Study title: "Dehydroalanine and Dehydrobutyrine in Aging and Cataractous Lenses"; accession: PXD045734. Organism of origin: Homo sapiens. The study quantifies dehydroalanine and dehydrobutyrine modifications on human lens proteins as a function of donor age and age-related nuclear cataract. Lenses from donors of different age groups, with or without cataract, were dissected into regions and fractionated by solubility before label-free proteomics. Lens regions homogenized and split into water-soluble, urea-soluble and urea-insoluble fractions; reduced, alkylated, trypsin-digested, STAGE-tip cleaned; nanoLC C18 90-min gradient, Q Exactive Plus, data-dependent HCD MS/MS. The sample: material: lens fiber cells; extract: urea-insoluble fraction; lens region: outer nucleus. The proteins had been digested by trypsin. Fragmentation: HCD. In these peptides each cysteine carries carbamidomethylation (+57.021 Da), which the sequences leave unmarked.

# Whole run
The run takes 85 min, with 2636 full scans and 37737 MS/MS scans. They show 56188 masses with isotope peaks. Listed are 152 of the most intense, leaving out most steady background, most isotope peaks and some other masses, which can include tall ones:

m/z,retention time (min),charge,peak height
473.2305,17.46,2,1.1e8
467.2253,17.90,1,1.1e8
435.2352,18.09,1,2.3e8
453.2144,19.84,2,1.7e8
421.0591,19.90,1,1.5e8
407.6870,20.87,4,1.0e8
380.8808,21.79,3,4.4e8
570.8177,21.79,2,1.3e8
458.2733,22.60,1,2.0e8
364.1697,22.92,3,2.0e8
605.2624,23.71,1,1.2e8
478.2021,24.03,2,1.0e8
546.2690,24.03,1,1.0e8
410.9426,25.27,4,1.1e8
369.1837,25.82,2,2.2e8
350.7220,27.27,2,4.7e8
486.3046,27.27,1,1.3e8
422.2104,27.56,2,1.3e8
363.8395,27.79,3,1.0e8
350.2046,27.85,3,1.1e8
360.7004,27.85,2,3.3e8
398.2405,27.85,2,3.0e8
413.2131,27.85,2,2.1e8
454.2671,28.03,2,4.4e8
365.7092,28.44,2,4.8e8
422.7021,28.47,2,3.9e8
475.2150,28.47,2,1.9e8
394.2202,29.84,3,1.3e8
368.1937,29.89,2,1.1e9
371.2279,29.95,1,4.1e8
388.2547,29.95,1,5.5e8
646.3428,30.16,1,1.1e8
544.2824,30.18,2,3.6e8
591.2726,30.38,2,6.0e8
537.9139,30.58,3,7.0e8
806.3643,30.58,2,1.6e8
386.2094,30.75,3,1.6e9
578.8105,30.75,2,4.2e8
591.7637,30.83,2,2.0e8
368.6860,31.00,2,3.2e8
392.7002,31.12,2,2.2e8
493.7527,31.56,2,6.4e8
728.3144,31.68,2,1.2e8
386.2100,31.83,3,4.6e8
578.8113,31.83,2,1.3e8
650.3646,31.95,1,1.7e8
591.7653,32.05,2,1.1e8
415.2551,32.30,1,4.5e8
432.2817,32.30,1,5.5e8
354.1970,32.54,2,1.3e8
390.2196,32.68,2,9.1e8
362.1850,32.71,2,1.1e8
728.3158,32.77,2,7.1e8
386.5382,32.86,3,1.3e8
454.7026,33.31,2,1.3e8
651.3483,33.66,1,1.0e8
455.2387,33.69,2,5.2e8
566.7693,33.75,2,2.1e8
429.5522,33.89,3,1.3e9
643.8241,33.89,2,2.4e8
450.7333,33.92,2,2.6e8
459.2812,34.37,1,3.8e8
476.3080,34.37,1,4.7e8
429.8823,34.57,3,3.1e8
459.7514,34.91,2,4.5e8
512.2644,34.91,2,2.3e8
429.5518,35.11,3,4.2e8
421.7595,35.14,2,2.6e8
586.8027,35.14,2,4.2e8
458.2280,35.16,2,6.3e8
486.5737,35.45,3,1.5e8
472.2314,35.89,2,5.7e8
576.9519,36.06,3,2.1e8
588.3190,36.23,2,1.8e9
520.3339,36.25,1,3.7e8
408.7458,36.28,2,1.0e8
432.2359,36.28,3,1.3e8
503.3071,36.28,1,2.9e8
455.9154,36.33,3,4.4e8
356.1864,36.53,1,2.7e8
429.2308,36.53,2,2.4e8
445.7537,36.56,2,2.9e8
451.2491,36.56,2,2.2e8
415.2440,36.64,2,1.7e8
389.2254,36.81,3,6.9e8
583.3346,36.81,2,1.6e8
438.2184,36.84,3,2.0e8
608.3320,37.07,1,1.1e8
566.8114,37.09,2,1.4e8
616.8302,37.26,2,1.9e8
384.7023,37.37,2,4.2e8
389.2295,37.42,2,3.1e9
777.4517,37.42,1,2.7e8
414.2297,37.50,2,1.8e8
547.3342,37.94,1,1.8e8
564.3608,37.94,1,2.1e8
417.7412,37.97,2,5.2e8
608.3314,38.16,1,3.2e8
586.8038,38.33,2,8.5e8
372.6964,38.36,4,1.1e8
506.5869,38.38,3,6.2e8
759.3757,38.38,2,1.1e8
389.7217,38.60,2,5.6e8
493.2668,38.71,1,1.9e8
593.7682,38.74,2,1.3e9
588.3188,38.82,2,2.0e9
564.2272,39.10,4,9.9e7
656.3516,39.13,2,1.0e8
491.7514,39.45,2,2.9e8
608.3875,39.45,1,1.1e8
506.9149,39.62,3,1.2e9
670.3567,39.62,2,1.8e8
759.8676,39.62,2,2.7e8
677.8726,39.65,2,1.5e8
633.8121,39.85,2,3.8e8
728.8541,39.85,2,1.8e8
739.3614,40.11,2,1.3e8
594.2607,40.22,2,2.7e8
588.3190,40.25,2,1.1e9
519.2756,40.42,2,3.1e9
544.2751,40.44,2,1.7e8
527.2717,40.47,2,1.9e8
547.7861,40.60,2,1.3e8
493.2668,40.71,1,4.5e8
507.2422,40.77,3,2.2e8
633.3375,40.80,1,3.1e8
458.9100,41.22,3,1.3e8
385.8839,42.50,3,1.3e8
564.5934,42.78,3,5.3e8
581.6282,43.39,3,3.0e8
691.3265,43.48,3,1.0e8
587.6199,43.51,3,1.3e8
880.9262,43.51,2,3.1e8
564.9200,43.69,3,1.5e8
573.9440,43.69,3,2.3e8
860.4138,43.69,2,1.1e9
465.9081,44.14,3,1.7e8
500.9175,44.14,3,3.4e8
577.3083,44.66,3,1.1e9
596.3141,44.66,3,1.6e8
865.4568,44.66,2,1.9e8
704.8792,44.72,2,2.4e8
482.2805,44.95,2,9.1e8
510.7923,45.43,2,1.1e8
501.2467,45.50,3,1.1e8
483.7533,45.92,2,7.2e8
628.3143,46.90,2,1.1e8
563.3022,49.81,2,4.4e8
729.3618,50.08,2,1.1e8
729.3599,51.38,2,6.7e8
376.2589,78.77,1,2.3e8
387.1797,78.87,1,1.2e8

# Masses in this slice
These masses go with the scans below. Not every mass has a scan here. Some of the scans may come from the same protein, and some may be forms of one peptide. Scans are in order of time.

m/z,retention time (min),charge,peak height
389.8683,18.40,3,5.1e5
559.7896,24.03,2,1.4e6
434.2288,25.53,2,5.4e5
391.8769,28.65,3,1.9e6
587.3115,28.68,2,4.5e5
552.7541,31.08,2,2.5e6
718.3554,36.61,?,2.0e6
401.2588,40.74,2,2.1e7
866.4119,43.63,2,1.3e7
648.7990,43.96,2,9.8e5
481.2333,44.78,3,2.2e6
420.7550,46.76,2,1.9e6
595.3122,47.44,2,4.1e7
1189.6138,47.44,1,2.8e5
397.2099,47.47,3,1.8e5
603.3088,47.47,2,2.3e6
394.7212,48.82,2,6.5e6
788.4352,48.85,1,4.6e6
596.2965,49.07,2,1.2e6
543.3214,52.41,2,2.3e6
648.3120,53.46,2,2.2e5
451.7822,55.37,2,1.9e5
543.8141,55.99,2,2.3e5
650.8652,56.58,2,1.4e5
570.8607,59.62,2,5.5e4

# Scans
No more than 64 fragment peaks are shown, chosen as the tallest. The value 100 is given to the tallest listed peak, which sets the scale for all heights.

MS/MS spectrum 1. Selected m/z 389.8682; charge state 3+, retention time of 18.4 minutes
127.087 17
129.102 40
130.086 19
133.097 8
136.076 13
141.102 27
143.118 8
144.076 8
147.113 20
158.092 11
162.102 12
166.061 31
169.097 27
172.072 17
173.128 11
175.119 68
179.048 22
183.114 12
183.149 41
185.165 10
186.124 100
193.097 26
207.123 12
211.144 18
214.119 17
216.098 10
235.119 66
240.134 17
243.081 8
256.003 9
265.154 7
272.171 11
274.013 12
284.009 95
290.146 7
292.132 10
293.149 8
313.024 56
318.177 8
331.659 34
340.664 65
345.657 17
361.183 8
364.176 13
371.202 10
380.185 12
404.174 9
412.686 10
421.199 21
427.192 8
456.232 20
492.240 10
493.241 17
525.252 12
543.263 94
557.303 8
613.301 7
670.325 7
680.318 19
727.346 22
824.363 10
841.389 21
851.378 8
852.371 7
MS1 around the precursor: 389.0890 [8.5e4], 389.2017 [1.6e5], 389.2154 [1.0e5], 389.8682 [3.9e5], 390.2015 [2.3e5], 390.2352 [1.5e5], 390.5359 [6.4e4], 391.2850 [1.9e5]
Assignment: NVINGGSHAGNK (99%)
Protein: Alpha-enolase (ENO1, P06733) (or a close relative)
Fragment matches:
m/z 129.102: y1-H2O
m/z 130.086: y1-NH3
m/z 147.113: y1
m/z 186.124: a2
m/z 214.119: b2
m/z 318.177: y3
m/z 364.176: y8^2
m/z 371.202: y4-H2O
m/z 412.686: y9-NH3^2
m/z 421.199: y9^2
m/z 613.301: y6
m/z 670.325: y7
m/z 727.346: y8
m/z 824.363: y9-NH3
m/z 841.389: y9

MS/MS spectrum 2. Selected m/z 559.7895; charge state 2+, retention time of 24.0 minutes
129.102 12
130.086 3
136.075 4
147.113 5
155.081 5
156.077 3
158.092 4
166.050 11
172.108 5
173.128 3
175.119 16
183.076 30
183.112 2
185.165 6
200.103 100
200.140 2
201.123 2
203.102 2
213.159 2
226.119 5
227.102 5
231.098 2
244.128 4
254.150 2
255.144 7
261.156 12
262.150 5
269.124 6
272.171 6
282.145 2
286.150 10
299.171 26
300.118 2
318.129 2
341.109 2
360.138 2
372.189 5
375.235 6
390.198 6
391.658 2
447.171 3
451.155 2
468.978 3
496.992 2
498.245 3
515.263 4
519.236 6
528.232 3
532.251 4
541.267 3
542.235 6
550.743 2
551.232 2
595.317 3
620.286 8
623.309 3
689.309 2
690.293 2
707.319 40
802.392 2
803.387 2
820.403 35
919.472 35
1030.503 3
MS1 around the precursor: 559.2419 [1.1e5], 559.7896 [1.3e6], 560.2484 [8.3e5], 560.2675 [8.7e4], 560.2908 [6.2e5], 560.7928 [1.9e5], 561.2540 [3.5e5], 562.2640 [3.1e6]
Assignment: AQVISTEENK (99%)
Protein: Tudor domain-containing protein 7 (TDRD7, Q8NHU6)
Fragment matches:
m/z 129.102: y1-H2O
m/z 130.086: y1-NH3
m/z 147.113: y1
m/z 172.108: a2
m/z 173.128: IS-CO internal
m/z 183.076: b2-NH3
m/z 183.112: IS-H2O internal
m/z 185.165: VI-CO internal
m/z 200.103: b2
m/z 201.123: IS internal
m/z 203.102: TE-CO internal
m/z 213.159: VI internal
m/z 231.098: TE internal
m/z 244.128: y2-NH3
m/z 261.156: y2
m/z 282.145: b3-NH3
m/z 299.171: b3
m/z 300.118: STE-H2O internal
m/z 318.129: STE internal
m/z 360.138: TEE internal
m/z 372.189: y3-H2O
m/z 390.198: y3
m/z 447.171: STEE internal
m/z 515.263: y9-H2O^2
m/z 519.236: y4
m/z 620.286: y5
m/z 689.309: y6-H2O
m/z 690.293: y6-NH3
m/z 707.319: y6
m/z 802.392: y7-H2O
m/z 820.403: y7
m/z 919.472: y8
m/z 1030.503: y9-NH3

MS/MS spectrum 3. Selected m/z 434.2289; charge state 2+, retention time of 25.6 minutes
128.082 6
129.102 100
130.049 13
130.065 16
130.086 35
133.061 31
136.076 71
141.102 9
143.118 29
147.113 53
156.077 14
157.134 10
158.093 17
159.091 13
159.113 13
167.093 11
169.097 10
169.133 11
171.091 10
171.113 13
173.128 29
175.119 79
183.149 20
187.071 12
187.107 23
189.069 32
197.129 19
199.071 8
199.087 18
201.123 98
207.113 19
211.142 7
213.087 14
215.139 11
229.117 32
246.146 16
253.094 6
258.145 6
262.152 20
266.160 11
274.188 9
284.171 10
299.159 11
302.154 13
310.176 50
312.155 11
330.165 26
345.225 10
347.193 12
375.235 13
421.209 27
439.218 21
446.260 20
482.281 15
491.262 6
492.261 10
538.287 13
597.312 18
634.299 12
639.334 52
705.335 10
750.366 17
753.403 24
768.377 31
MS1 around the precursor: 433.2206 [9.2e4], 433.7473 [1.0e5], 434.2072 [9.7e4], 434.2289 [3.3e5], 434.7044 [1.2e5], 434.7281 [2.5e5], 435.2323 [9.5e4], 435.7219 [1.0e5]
Assignment: VETVEYK (99%)
Protein: ADP-ribosylation factor 4 (ARF4, P18085) (or a close relative)
Fragment matches:
m/z 129.102: y1-H2O
m/z 130.086: y1-NH3
m/z 136.076: imm. Y
m/z 147.113: y1
m/z 201.123: a2
m/z 229.117: b2
m/z 310.176: y2
m/z 312.155: b3-H2O
m/z 330.165: b3
m/z 421.209: y3-H2O
m/z 439.218: y3
m/z 538.287: y4
m/z 639.334: y5
m/z 750.366: y6-H2O
m/z 768.377: y6

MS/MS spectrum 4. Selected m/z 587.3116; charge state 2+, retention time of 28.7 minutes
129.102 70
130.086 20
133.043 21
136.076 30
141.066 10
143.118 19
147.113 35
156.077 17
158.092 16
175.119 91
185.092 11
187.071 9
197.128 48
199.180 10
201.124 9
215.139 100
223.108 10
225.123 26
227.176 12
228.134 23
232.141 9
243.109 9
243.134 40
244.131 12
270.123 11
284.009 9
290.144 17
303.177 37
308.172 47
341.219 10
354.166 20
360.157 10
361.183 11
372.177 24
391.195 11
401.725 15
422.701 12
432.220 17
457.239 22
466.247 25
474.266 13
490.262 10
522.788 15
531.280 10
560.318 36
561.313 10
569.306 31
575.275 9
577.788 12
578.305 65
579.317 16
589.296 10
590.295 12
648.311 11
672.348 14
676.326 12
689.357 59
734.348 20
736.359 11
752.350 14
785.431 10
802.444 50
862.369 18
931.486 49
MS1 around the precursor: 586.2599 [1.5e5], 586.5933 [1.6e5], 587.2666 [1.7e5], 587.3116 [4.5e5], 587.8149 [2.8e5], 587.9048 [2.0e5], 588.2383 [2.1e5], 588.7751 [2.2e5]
Assignment: ELELQ[+0.9840]KEQR (99%)
Protein: Spectrin alpha chain, non-erythrocytic 1 (SPTAN1, Q13813)
Fragment matches:
m/z 158.092: y1-NH3
m/z 175.119: y1
m/z 215.139: a2
m/z 225.123: b2-H2O
m/z 243.134: b2
m/z 303.177: y2
m/z 354.166: b3-H2O
m/z 372.177: b3
m/z 401.725: y6^2
m/z 432.220: y3
m/z 457.239: y7-H2O^2
m/z 466.247: y7^2
m/z 522.788: y8^2
m/z 560.318: y4
m/z 578.305: prec-H2O^2
m/z 689.357: y5
m/z 802.444: y6
m/z 931.486: y7

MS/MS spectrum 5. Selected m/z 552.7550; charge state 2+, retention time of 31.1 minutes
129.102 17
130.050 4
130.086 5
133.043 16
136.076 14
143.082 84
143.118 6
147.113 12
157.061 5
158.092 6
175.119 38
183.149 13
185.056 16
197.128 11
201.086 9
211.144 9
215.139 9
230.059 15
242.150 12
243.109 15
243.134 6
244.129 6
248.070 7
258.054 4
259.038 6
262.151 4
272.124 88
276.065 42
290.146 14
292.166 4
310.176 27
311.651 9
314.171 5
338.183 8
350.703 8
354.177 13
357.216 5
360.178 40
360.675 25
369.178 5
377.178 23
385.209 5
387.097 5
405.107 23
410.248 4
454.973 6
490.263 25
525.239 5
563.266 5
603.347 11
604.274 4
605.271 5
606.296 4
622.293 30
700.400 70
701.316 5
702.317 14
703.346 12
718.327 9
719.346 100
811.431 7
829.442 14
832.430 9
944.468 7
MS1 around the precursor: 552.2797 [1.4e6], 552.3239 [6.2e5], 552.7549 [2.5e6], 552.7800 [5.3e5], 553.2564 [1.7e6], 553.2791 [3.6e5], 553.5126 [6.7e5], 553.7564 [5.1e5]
Assignment: CDEPILSN[+0.9840]R (99%)
Protein: Phosphatidylethanolamine-binding protein 1 (PEBP1, P30086)
Fragment matches:
m/z 133.043: a1
m/z 158.092: y1-NH3
m/z 175.119: y1
m/z 248.070: a2
m/z 258.054: b2-H2O
m/z 276.065: b2
m/z 290.146: y2
m/z 350.703: y6^2
m/z 377.178: y3
m/z 387.097: b3-H2O
m/z 405.107: b3
m/z 490.263: y4
m/z 603.347: y5
m/z 700.400: y6
m/z 811.431: y7-H2O
m/z 829.442: y7
m/z 944.468: y8

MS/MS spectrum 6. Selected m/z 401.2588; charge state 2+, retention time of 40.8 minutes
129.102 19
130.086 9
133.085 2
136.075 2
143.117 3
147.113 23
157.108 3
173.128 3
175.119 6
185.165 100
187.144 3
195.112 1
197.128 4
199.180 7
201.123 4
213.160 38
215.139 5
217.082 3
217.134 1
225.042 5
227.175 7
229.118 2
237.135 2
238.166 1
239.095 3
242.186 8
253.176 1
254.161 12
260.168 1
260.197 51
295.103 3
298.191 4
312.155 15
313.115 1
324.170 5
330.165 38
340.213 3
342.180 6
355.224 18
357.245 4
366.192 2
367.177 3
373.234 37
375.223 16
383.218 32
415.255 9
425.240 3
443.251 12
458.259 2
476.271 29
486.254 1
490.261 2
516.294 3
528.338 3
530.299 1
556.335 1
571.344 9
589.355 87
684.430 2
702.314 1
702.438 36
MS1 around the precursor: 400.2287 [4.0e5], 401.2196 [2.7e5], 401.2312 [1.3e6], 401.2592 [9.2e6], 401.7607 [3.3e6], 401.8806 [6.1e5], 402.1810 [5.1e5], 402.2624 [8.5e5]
Assignment: VLLTDLK (99%)
Protein: Aldehyde dehydrogenase 1A1 (ALDH1A1, P00352)
Fragment matches:
m/z 129.102: y1-H2O
m/z 130.086: y1-NH3
m/z 147.113: y1
m/z 185.165: a2
m/z 187.144: LT-CO internal
m/z 197.128: LT-H2O internal
m/z 199.180: LL-CO internal
m/z 201.123: DL-CO internal
m/z 213.160: b2
m/z 215.139: LT internal
m/z 217.082: TD internal
m/z 227.175: LL internal
m/z 229.118: DL internal
m/z 242.186: y2-H2O
m/z 260.197: y2
m/z 312.155: LTD-H2O internal
m/z 330.165: LTD internal
m/z 375.223: y3
m/z 443.251: LLTD internal
m/z 458.259: y4-H2O
m/z 476.271: y4
m/z 571.344: y5-H2O
m/z 589.355: y5
m/z 684.430: y6-H2O
m/z 702.438: y6

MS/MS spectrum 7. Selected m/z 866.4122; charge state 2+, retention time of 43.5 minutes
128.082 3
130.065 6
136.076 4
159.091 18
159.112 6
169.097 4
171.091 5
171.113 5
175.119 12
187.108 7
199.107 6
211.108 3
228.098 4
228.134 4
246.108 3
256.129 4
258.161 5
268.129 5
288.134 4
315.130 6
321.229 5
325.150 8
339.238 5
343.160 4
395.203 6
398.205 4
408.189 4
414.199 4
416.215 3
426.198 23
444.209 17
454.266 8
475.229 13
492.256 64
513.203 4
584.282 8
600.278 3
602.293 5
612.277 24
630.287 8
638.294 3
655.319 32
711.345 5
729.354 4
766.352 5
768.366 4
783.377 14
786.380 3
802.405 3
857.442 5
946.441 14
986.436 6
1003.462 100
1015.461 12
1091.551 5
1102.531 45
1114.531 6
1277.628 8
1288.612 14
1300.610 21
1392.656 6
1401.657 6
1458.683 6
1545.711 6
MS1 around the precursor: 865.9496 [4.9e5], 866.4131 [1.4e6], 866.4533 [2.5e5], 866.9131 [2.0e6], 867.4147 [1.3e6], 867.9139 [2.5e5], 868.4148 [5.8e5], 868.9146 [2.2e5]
Assignment: unidentified

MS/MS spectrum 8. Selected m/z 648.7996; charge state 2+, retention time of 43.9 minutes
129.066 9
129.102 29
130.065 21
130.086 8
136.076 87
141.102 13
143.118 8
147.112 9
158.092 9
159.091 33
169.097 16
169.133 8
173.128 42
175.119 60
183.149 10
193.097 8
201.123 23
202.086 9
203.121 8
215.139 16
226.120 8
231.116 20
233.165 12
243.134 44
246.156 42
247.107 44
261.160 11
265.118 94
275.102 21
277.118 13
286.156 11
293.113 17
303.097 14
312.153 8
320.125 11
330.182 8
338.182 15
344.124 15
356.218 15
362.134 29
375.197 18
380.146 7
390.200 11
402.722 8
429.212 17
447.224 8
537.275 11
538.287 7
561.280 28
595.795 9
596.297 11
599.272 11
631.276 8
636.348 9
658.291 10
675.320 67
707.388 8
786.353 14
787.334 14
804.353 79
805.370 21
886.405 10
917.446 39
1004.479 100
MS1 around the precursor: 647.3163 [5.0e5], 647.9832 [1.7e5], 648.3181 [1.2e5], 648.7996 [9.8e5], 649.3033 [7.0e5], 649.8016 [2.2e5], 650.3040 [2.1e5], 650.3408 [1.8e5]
Assignment: Q[+0.9840]YSLQ[+0.9840]NWEAR (98%)
Protein: Glutathione synthetase (GSS, P48637)
Fragment matches:
m/z 136.076: imm. Y
m/z 158.092: y1-NH3
m/z 159.091: imm. W
m/z 173.128: SL-CO internal
m/z 175.119: y1
m/z 201.123: SL internal
m/z 215.139: LQ[+0.9840]-CO internal
m/z 243.134: LQ[+0.9840] internal
m/z 246.156: y2
m/z 265.118: a2
m/z 275.102: b2-H2O
m/z 293.113: b2
m/z 362.134: b3-H2O
m/z 375.197: y3
m/z 380.146: b3
m/z 561.280: y4
m/z 658.291: y5-NH3
m/z 675.320: y5
m/z 786.353: y6-H2O
m/z 787.334: y6-NH3
m/z 917.446: y7
m/z 1004.479: y8

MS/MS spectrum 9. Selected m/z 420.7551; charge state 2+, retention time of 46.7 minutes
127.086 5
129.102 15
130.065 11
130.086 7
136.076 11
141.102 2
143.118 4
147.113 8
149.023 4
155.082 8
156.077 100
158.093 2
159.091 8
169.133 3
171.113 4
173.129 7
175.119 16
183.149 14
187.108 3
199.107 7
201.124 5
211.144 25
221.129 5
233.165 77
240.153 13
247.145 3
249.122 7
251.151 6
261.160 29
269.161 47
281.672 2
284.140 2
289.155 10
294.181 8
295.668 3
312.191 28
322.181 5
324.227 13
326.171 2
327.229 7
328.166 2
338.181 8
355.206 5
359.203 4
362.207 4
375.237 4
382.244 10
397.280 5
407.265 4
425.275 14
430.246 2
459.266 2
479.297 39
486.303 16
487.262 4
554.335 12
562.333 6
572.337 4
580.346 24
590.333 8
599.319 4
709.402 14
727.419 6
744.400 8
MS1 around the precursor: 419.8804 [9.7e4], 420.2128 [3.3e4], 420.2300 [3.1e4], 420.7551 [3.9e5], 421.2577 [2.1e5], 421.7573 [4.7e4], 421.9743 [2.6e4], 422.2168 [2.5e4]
Assignment: IFTPLLH (99%)
Protein: Glucose-6-phosphate 1-dehydrogenase (G6PD, P11413)
Fragment matches:
m/z 156.077: y1
m/z 171.113: TP-CO internal
m/z 183.149: PL-CO internal
m/z 199.107: TP internal
m/z 211.144: PL internal
m/z 221.129: FT-CO internal
m/z 233.165: a2
m/z 240.153: y4^2
m/z 249.122: FT internal
m/z 251.151: y2-H2O
m/z 261.160: b2
m/z 269.161: y2
m/z 281.672: y5-H2O^2
m/z 294.181: TPL-H2O internal
m/z 312.191: TPL internal
m/z 324.227: PLL internal
m/z 355.206: y6-H2O^2
m/z 362.207: b3
m/z 382.244: y3
m/z 425.275: TPLL internal
m/z 459.266: b4
m/z 479.297: y4
m/z 554.335: b5-H2O
m/z 562.333: y5-H2O
m/z 572.337: b5
m/z 580.346: y5
m/z 709.402: y6-H2O
m/z 727.419: y6

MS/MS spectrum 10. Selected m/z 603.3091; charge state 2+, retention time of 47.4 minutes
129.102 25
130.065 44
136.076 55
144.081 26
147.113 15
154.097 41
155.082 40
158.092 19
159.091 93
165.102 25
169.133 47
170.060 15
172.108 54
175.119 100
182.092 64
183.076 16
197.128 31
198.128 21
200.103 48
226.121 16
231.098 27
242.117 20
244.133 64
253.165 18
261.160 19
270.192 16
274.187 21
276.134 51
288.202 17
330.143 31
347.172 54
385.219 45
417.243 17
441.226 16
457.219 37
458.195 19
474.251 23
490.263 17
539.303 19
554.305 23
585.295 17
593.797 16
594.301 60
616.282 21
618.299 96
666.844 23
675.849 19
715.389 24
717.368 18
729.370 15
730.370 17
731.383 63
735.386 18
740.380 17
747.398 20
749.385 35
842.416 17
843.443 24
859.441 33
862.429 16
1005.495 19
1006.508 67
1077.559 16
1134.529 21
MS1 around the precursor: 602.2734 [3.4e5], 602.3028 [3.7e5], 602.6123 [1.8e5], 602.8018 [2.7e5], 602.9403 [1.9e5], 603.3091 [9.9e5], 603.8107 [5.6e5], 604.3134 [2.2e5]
Assignment: QAFQIGSP[+15.9949]WR (40%) / QAFQIGSPW[+15.9949]R (30%) / other (30%)
Protein: Aldehyde dehydrogenase 1A1 (ALDH1A1, P00352), if the peptide is right
Fragment matches (top candidate):
m/z 158.092: y1-NH3
m/z 159.091: imm. W
m/z 172.108: a2
m/z 175.119: y1
m/z 182.092: b2-H2O
m/z 183.076: b2-NH3
m/z 200.103: b2
m/z 276.134: FQ internal
m/z 330.143: b3-NH3
m/z 347.172: b3
m/z 457.219: b4-H2O
m/z 474.251: y3
m/z 594.301: prec-H2O^2
m/z 618.299: y5
m/z 731.383: y6
m/z 842.416: y7-NH3
m/z 859.441: y7
m/z 1006.508: y8

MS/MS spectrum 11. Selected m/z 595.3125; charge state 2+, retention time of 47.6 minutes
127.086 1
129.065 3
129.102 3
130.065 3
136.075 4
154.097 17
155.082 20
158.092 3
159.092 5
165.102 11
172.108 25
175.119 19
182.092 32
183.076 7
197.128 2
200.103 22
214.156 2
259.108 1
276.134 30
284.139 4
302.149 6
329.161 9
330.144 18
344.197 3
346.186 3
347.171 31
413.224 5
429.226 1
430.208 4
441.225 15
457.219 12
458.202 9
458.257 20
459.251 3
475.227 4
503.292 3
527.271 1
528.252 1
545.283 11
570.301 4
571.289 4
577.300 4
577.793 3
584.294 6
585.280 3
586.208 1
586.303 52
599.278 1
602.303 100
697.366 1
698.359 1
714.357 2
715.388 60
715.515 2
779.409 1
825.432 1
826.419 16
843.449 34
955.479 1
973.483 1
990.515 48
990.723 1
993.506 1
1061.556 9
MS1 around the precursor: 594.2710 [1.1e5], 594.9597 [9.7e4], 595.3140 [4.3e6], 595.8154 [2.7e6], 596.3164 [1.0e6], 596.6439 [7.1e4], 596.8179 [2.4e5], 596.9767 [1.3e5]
Assignment: QAFQIGSPWR (99%)
Protein: Aldehyde dehydrogenase 1A1 (ALDH1A1, P00352)
Fragment matches:
m/z 158.092: y1-NH3
m/z 159.092: imm. W
m/z 172.108: a2
m/z 175.119: y1
m/z 182.092: b2-H2O
m/z 183.076: b2-NH3
m/z 200.103: b2
m/z 276.134: FQ internal
m/z 284.139: PW internal
m/z 329.161: b3-H2O
m/z 330.144: b3-NH3
m/z 347.171: b3
m/z 413.224: y7-H2O^2
m/z 441.225: y3-NH3
m/z 457.219: b4-H2O
m/z 458.202: b4-NH3
m/z 475.227: b4
m/z 527.271: y4-H2O
m/z 528.252: y4-NH3
m/z 545.283: y4
m/z 570.301: b5-H2O
m/z 571.289: b5-NH3
m/z 584.294: y5-H2O
m/z 585.280: y5-NH3
m/z 586.303: prec-H2O^2
m/z 602.303: y5
m/z 698.359: y6-NH3
m/z 714.357: b7-H2O
m/z 715.388: y6
m/z 825.432: y7-H2O
m/z 826.419: y7-NH3
m/z 843.449: y7
m/z 973.483: y8-NH3
m/z 990.515: y8
m/z 1061.556: y9

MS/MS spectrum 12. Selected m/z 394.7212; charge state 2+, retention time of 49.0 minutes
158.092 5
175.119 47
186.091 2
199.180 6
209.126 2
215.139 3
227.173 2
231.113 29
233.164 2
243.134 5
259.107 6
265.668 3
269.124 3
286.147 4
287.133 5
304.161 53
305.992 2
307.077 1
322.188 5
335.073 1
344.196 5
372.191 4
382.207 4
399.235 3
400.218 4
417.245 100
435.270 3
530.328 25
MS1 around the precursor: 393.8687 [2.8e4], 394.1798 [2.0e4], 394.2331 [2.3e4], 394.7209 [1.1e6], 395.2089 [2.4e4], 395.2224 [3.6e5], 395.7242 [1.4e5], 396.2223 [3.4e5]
Assignment: GNSLIER (90%)
Protein: Spectrin alpha chain, non-erythrocytic 1 (SPTAN1, Q13813)
Fragment matches:
m/z 158.092: y1-NH3
m/z 175.119: y1
m/z 199.180: LI-CO internal
m/z 215.139: IE-CO internal
m/z 227.173: LI internal
m/z 243.134: IE internal
m/z 265.668: y4^2
m/z 286.147: y2-H2O
m/z 287.133: y2-NH3
m/z 304.161: y2
m/z 372.191: b4
m/z 399.235: y3-H2O
m/z 400.218: y3-NH3
m/z 417.245: y3
m/z 530.328: y4

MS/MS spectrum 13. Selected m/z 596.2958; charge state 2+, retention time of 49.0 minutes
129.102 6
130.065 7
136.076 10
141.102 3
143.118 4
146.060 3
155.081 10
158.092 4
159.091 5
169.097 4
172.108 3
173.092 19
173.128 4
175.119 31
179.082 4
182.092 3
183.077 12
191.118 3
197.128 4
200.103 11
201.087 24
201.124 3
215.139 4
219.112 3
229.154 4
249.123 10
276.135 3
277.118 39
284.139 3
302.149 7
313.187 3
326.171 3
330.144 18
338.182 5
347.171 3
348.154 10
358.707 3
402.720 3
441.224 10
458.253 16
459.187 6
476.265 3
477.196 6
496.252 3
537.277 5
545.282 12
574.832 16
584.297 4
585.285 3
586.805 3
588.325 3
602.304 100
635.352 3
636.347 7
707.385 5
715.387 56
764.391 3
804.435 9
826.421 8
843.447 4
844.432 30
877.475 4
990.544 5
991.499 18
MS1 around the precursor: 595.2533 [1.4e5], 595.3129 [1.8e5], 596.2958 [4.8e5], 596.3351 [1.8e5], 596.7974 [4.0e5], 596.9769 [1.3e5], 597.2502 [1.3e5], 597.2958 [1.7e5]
Relative to scan 11, this peptide measures about 1.97 Da heavier. Shared peaks include scan 11's y1, y4, y5 and y6. Moved by the same mass: scan 11's b4 to 477.196.
Assignment: Q[+0.9840]AFQ[+0.9840]IGSPWR (99%)
Protein: Aldehyde dehydrogenase 1A1 (ALDH1A1, P00352)
Fragment matches:
m/z 158.092: y1-NH3
m/z 159.091: imm. W
m/z 173.092: a2
m/z 175.119: y1
m/z 183.077: b2-H2O
m/z 191.118: AF-CO internal
m/z 201.087: b2
m/z 219.112: AF internal
m/z 249.123: FQ[+0.9840]-CO internal
m/z 277.118: FQ[+0.9840] internal
m/z 284.139: PW internal
m/z 330.144: b3-H2O
m/z 348.154: b3
m/z 441.224: y3-NH3
m/z 458.253: y3
m/z 459.187: b4-H2O
m/z 477.196: b4
m/z 496.252: y8^2
m/z 545.282: y4
m/z 584.297: y5-H2O
m/z 602.304: y5
m/z 715.387: y6
m/z 826.421: y7-H2O
m/z 844.432: y7
m/z 991.499: y8

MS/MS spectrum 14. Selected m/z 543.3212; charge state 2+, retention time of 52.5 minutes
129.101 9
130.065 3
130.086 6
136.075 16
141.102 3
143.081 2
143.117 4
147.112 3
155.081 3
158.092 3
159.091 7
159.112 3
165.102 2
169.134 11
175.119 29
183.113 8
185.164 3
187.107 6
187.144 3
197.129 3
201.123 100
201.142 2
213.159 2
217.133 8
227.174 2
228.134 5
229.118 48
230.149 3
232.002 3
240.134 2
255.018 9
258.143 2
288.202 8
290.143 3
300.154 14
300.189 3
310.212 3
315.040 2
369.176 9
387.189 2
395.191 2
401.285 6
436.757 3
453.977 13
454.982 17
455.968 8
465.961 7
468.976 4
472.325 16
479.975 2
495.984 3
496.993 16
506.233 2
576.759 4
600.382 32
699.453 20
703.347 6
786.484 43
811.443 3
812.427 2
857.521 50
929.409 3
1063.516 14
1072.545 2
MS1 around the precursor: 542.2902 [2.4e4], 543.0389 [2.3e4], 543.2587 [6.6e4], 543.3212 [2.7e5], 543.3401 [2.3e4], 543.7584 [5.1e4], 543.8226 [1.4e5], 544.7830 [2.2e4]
Assignment: DLASVQALLR (99%)
Protein: Spectrin alpha chain, non-erythrocytic 1 (SPTAN1, Q13813)
Fragment matches:
m/z 158.092: y1-NH3
m/z 159.112: SV-CO internal
m/z 175.119: y1
m/z 187.107: SV internal
m/z 201.123: a2
m/z 227.174: LL internal
m/z 228.134: VQ internal
m/z 229.118: b2
m/z 240.134: ASV-H2O internal
m/z 258.143: ASV internal
m/z 288.202: y2
m/z 300.154: b3
m/z 369.176: b4-H2O
m/z 387.189: b4
m/z 401.285: y3
m/z 472.325: y4
m/z 600.382: y5
m/z 699.453: y6
m/z 786.484: y7
m/z 857.521: y8

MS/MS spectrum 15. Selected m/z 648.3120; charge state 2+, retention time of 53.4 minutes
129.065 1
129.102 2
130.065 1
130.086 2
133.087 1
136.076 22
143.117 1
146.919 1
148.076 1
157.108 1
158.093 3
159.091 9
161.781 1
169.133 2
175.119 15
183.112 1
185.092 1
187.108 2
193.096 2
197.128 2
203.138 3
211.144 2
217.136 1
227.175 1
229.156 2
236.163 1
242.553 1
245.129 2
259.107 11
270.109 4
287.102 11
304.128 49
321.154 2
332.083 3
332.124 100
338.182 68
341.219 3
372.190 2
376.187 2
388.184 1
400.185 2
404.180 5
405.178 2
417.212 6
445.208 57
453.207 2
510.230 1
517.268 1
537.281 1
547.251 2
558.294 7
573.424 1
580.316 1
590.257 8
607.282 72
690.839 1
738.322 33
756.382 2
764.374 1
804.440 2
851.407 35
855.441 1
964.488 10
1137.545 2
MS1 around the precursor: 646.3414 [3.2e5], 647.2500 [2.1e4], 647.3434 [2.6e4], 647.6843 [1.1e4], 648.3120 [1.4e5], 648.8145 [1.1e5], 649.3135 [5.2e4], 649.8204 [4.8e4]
Assignment: Q[+0.9840]MALLMQ[+0.9840]MTAR (70%) / other (30%)
Protein: Ankyrin repeat domain-containing protein 12 (ANKRD12, Q6UB98), if the peptide is right
Fragment matches:
m/z 157.108: y1-H2O
m/z 158.093: y1-NH3
m/z 175.119: y1
m/z 217.136: LM-CO internal
m/z 227.175: LL internal
m/z 245.129: LM internal
m/z 304.128: a3
m/z 332.124: b3
m/z 417.212: a4
m/z 445.208: b4
m/z 558.294: b5
m/z 590.257: y5-NH3
m/z 607.282: y5
m/z 738.322: y6
m/z 851.407: y7
m/z 964.488: y8

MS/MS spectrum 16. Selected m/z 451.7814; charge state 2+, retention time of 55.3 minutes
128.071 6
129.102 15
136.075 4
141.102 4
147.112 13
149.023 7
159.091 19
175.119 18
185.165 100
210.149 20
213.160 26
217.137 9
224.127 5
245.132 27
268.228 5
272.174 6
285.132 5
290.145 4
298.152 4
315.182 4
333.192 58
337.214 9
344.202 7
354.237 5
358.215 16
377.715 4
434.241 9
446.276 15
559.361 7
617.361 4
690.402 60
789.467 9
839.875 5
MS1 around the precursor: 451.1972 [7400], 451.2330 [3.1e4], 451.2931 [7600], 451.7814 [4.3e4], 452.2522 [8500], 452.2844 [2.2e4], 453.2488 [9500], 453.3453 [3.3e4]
Assignment: LVMLIWK (99%)
Protein: Aldehyde dehydrogenase 1A1 (ALDH1A1, P00352)
Fragment matches:
m/z 129.102: y1-H2O
m/z 147.112: y1
m/z 159.091: imm. W
m/z 185.165: a2
m/z 213.160: b2
m/z 217.137: ML-CO internal
m/z 245.132: ML internal
m/z 315.182: y2-H2O
m/z 333.192: y2
m/z 344.202: b3
m/z 358.215: MLI internal
m/z 446.276: y3
m/z 559.361: y4
m/z 690.402: y5
m/z 789.467: y6

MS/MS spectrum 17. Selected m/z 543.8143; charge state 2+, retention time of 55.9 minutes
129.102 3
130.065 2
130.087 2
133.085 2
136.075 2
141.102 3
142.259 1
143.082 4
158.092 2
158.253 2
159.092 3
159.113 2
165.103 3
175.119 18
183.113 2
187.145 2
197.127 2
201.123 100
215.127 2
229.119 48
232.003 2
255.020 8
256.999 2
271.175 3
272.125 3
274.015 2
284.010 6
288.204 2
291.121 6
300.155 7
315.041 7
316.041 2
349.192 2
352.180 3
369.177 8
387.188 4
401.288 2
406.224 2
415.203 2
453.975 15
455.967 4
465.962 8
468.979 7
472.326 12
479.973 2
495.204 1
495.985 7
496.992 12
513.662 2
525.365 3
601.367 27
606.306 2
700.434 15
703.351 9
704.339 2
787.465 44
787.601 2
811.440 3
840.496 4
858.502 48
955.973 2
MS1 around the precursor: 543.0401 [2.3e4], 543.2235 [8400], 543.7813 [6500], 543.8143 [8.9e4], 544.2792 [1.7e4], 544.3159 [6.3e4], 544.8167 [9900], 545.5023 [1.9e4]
Compared with scan 14, the neutral mass is about 0.99 Da heavier. Recurring here: that scan's b2, b3, b4, y1, y2, y3 and y4. Shifted by that mass: scan 14's y5 to 601.367, y6 to 700.434, y7 to 787.465, y8 to 858.502.
Assignment: DLASVQ[+0.9840]ALLR (99%)
Protein: Spectrin alpha chain, non-erythrocytic 1 (SPTAN1, Q13813)
Fragment matches:
m/z 158.092: y1-NH3
m/z 175.119: y1
m/z 201.123: a2
m/z 229.119: b2
m/z 271.175: y2-NH3
m/z 288.204: y2
m/z 300.155: b3
m/z 369.177: b4-H2O
m/z 387.188: b4
m/z 401.288: y3
m/z 472.326: y4
m/z 601.367: y5
m/z 700.434: y6
m/z 787.465: y7
m/z 840.496: y8-H2O
m/z 858.502: y8

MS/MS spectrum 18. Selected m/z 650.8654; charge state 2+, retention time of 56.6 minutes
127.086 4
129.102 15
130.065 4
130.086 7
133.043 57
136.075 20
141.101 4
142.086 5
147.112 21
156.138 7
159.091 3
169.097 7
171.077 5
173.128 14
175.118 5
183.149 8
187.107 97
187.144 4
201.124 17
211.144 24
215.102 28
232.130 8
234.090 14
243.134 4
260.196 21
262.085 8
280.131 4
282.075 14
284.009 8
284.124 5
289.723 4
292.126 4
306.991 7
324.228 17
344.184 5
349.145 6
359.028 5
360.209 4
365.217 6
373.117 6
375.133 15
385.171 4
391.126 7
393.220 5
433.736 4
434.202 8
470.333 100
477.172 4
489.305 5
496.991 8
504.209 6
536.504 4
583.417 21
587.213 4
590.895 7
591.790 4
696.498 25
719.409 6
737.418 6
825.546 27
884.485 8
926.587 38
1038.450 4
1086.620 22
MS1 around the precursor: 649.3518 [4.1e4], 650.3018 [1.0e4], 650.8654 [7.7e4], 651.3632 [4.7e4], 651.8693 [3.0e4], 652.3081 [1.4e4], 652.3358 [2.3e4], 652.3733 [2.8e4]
Assignment: DVCTELLPLIK (99%)
Protein: Carbonyl reductase [NADPH] 1 (CBR1, P16152)
Fragment matches:
m/z 129.102: y1-H2O
m/z 130.086: y1-NH3
m/z 133.043: imm. C(cam)
m/z 147.112: y1
m/z 183.149: LP-CO internal
m/z 187.107: a2
m/z 211.144: LP internal
m/z 215.102: b2
m/z 234.090: CT-CO internal
m/z 243.134: EL internal
m/z 260.196: y2
m/z 262.085: CT internal
m/z 324.228: LLP internal
m/z 344.184: TEL internal
m/z 373.117: CTE-H2O internal
m/z 375.133: b3
m/z 391.126: CTE internal
m/z 470.333: y4
m/z 504.209: CTEL internal
m/z 583.417: y5
m/z 587.213: b5-H2O
m/z 696.498: y6
m/z 825.546: y7
m/z 926.587: y8
m/z 1086.620: y9

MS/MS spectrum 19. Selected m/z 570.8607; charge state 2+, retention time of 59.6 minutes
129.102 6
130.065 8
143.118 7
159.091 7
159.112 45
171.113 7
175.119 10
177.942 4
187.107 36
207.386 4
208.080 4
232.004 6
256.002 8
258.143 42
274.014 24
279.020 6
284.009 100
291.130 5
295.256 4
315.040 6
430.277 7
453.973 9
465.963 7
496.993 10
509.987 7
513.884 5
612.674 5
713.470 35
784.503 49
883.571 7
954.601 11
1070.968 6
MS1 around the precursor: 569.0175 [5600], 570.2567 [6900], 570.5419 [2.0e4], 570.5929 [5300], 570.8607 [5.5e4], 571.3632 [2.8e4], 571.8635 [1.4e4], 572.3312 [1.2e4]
Assignment: SVAVAGLLAALR (99%)
Protein: NADP-dependent malic enzyme (ME1, P48163) (or a close relative)
Fragment matches:
m/z 143.118: VA-CO internal
m/z 159.112: a2
m/z 171.113: VA internal
m/z 175.119: y1
m/z 187.107: b2
m/z 258.143: b3
m/z 430.277: y4
m/z 713.470: y7
m/z 784.503: y8
m/z 883.571: y9
m/z 954.601: y10

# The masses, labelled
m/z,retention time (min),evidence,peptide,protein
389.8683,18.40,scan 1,NVINGGSHAGNK,ENO1 (or a close relative)
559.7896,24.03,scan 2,AQVISTEENK,TDRD7
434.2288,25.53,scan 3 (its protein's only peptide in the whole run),VETVEYK,ARF4 (or a close relative) (rests on one peptide)
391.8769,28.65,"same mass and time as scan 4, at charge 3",ELELQ[+0.9840]KEQR,SPTAN1
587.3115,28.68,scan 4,ELELQ[+0.9840]KEQR,SPTAN1
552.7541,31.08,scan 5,CDEPILSN[+0.9840]R,PEBP1
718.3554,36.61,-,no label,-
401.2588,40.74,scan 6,VLLTDLK,ALDH1A1
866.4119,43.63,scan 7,no label,-
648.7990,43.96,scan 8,Q[+0.9840]YSLQ[+0.9840]NWEAR,GSS
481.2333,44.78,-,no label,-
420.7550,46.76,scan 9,IFTPLLH,G6PD
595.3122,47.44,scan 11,QAFQIGSPWR,ALDH1A1
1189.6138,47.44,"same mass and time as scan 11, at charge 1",QAFQIGSPWR,ALDH1A1
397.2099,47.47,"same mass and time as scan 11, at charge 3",QAFQIGSPWR,ALDH1A1
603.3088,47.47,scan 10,QAFQIGSP[+15.9949]WR (only a guess),"ALDH1A1, if the peptide is right"
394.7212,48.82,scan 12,GNSLIER,SPTAN1
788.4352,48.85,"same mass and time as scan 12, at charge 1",GNSLIER,SPTAN1
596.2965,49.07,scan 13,Q[+0.9840]AFQ[+0.9840]IGSPWR,ALDH1A1
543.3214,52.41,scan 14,DLASVQALLR,SPTAN1
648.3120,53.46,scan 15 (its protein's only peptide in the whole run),Q[+0.9840]MALLMQ[+0.9840]MTAR (uncertain),"ANKRD12, if the peptide is right (rests on one peptide)"
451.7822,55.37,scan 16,LVMLIWK,ALDH1A1
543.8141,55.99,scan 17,DLASVQ[+0.9840]ALLR,SPTAN1
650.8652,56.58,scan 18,DVCTELLPLIK,CBR1
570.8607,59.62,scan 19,SVAVAGLLAALR,ME1 (or a close relative)

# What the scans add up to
- Scans 4, 12, 14 and 17: 3 peptides of Spectrin alpha chain, non-erythrocytic 1 (SPTAN1, Q13813). These scans cover residues 286-295, 1613-1619 and 2190-2198 of its 2472 residues.
- Scans 6, 11, 13 and 16: 3 peptides of Aldehyde dehydrogenase 1A1 (ALDH1A1, P00352). These scans cover residues 11-17, 69-78 and 173-179 of its 501 residues. Scan 10 may belong here too.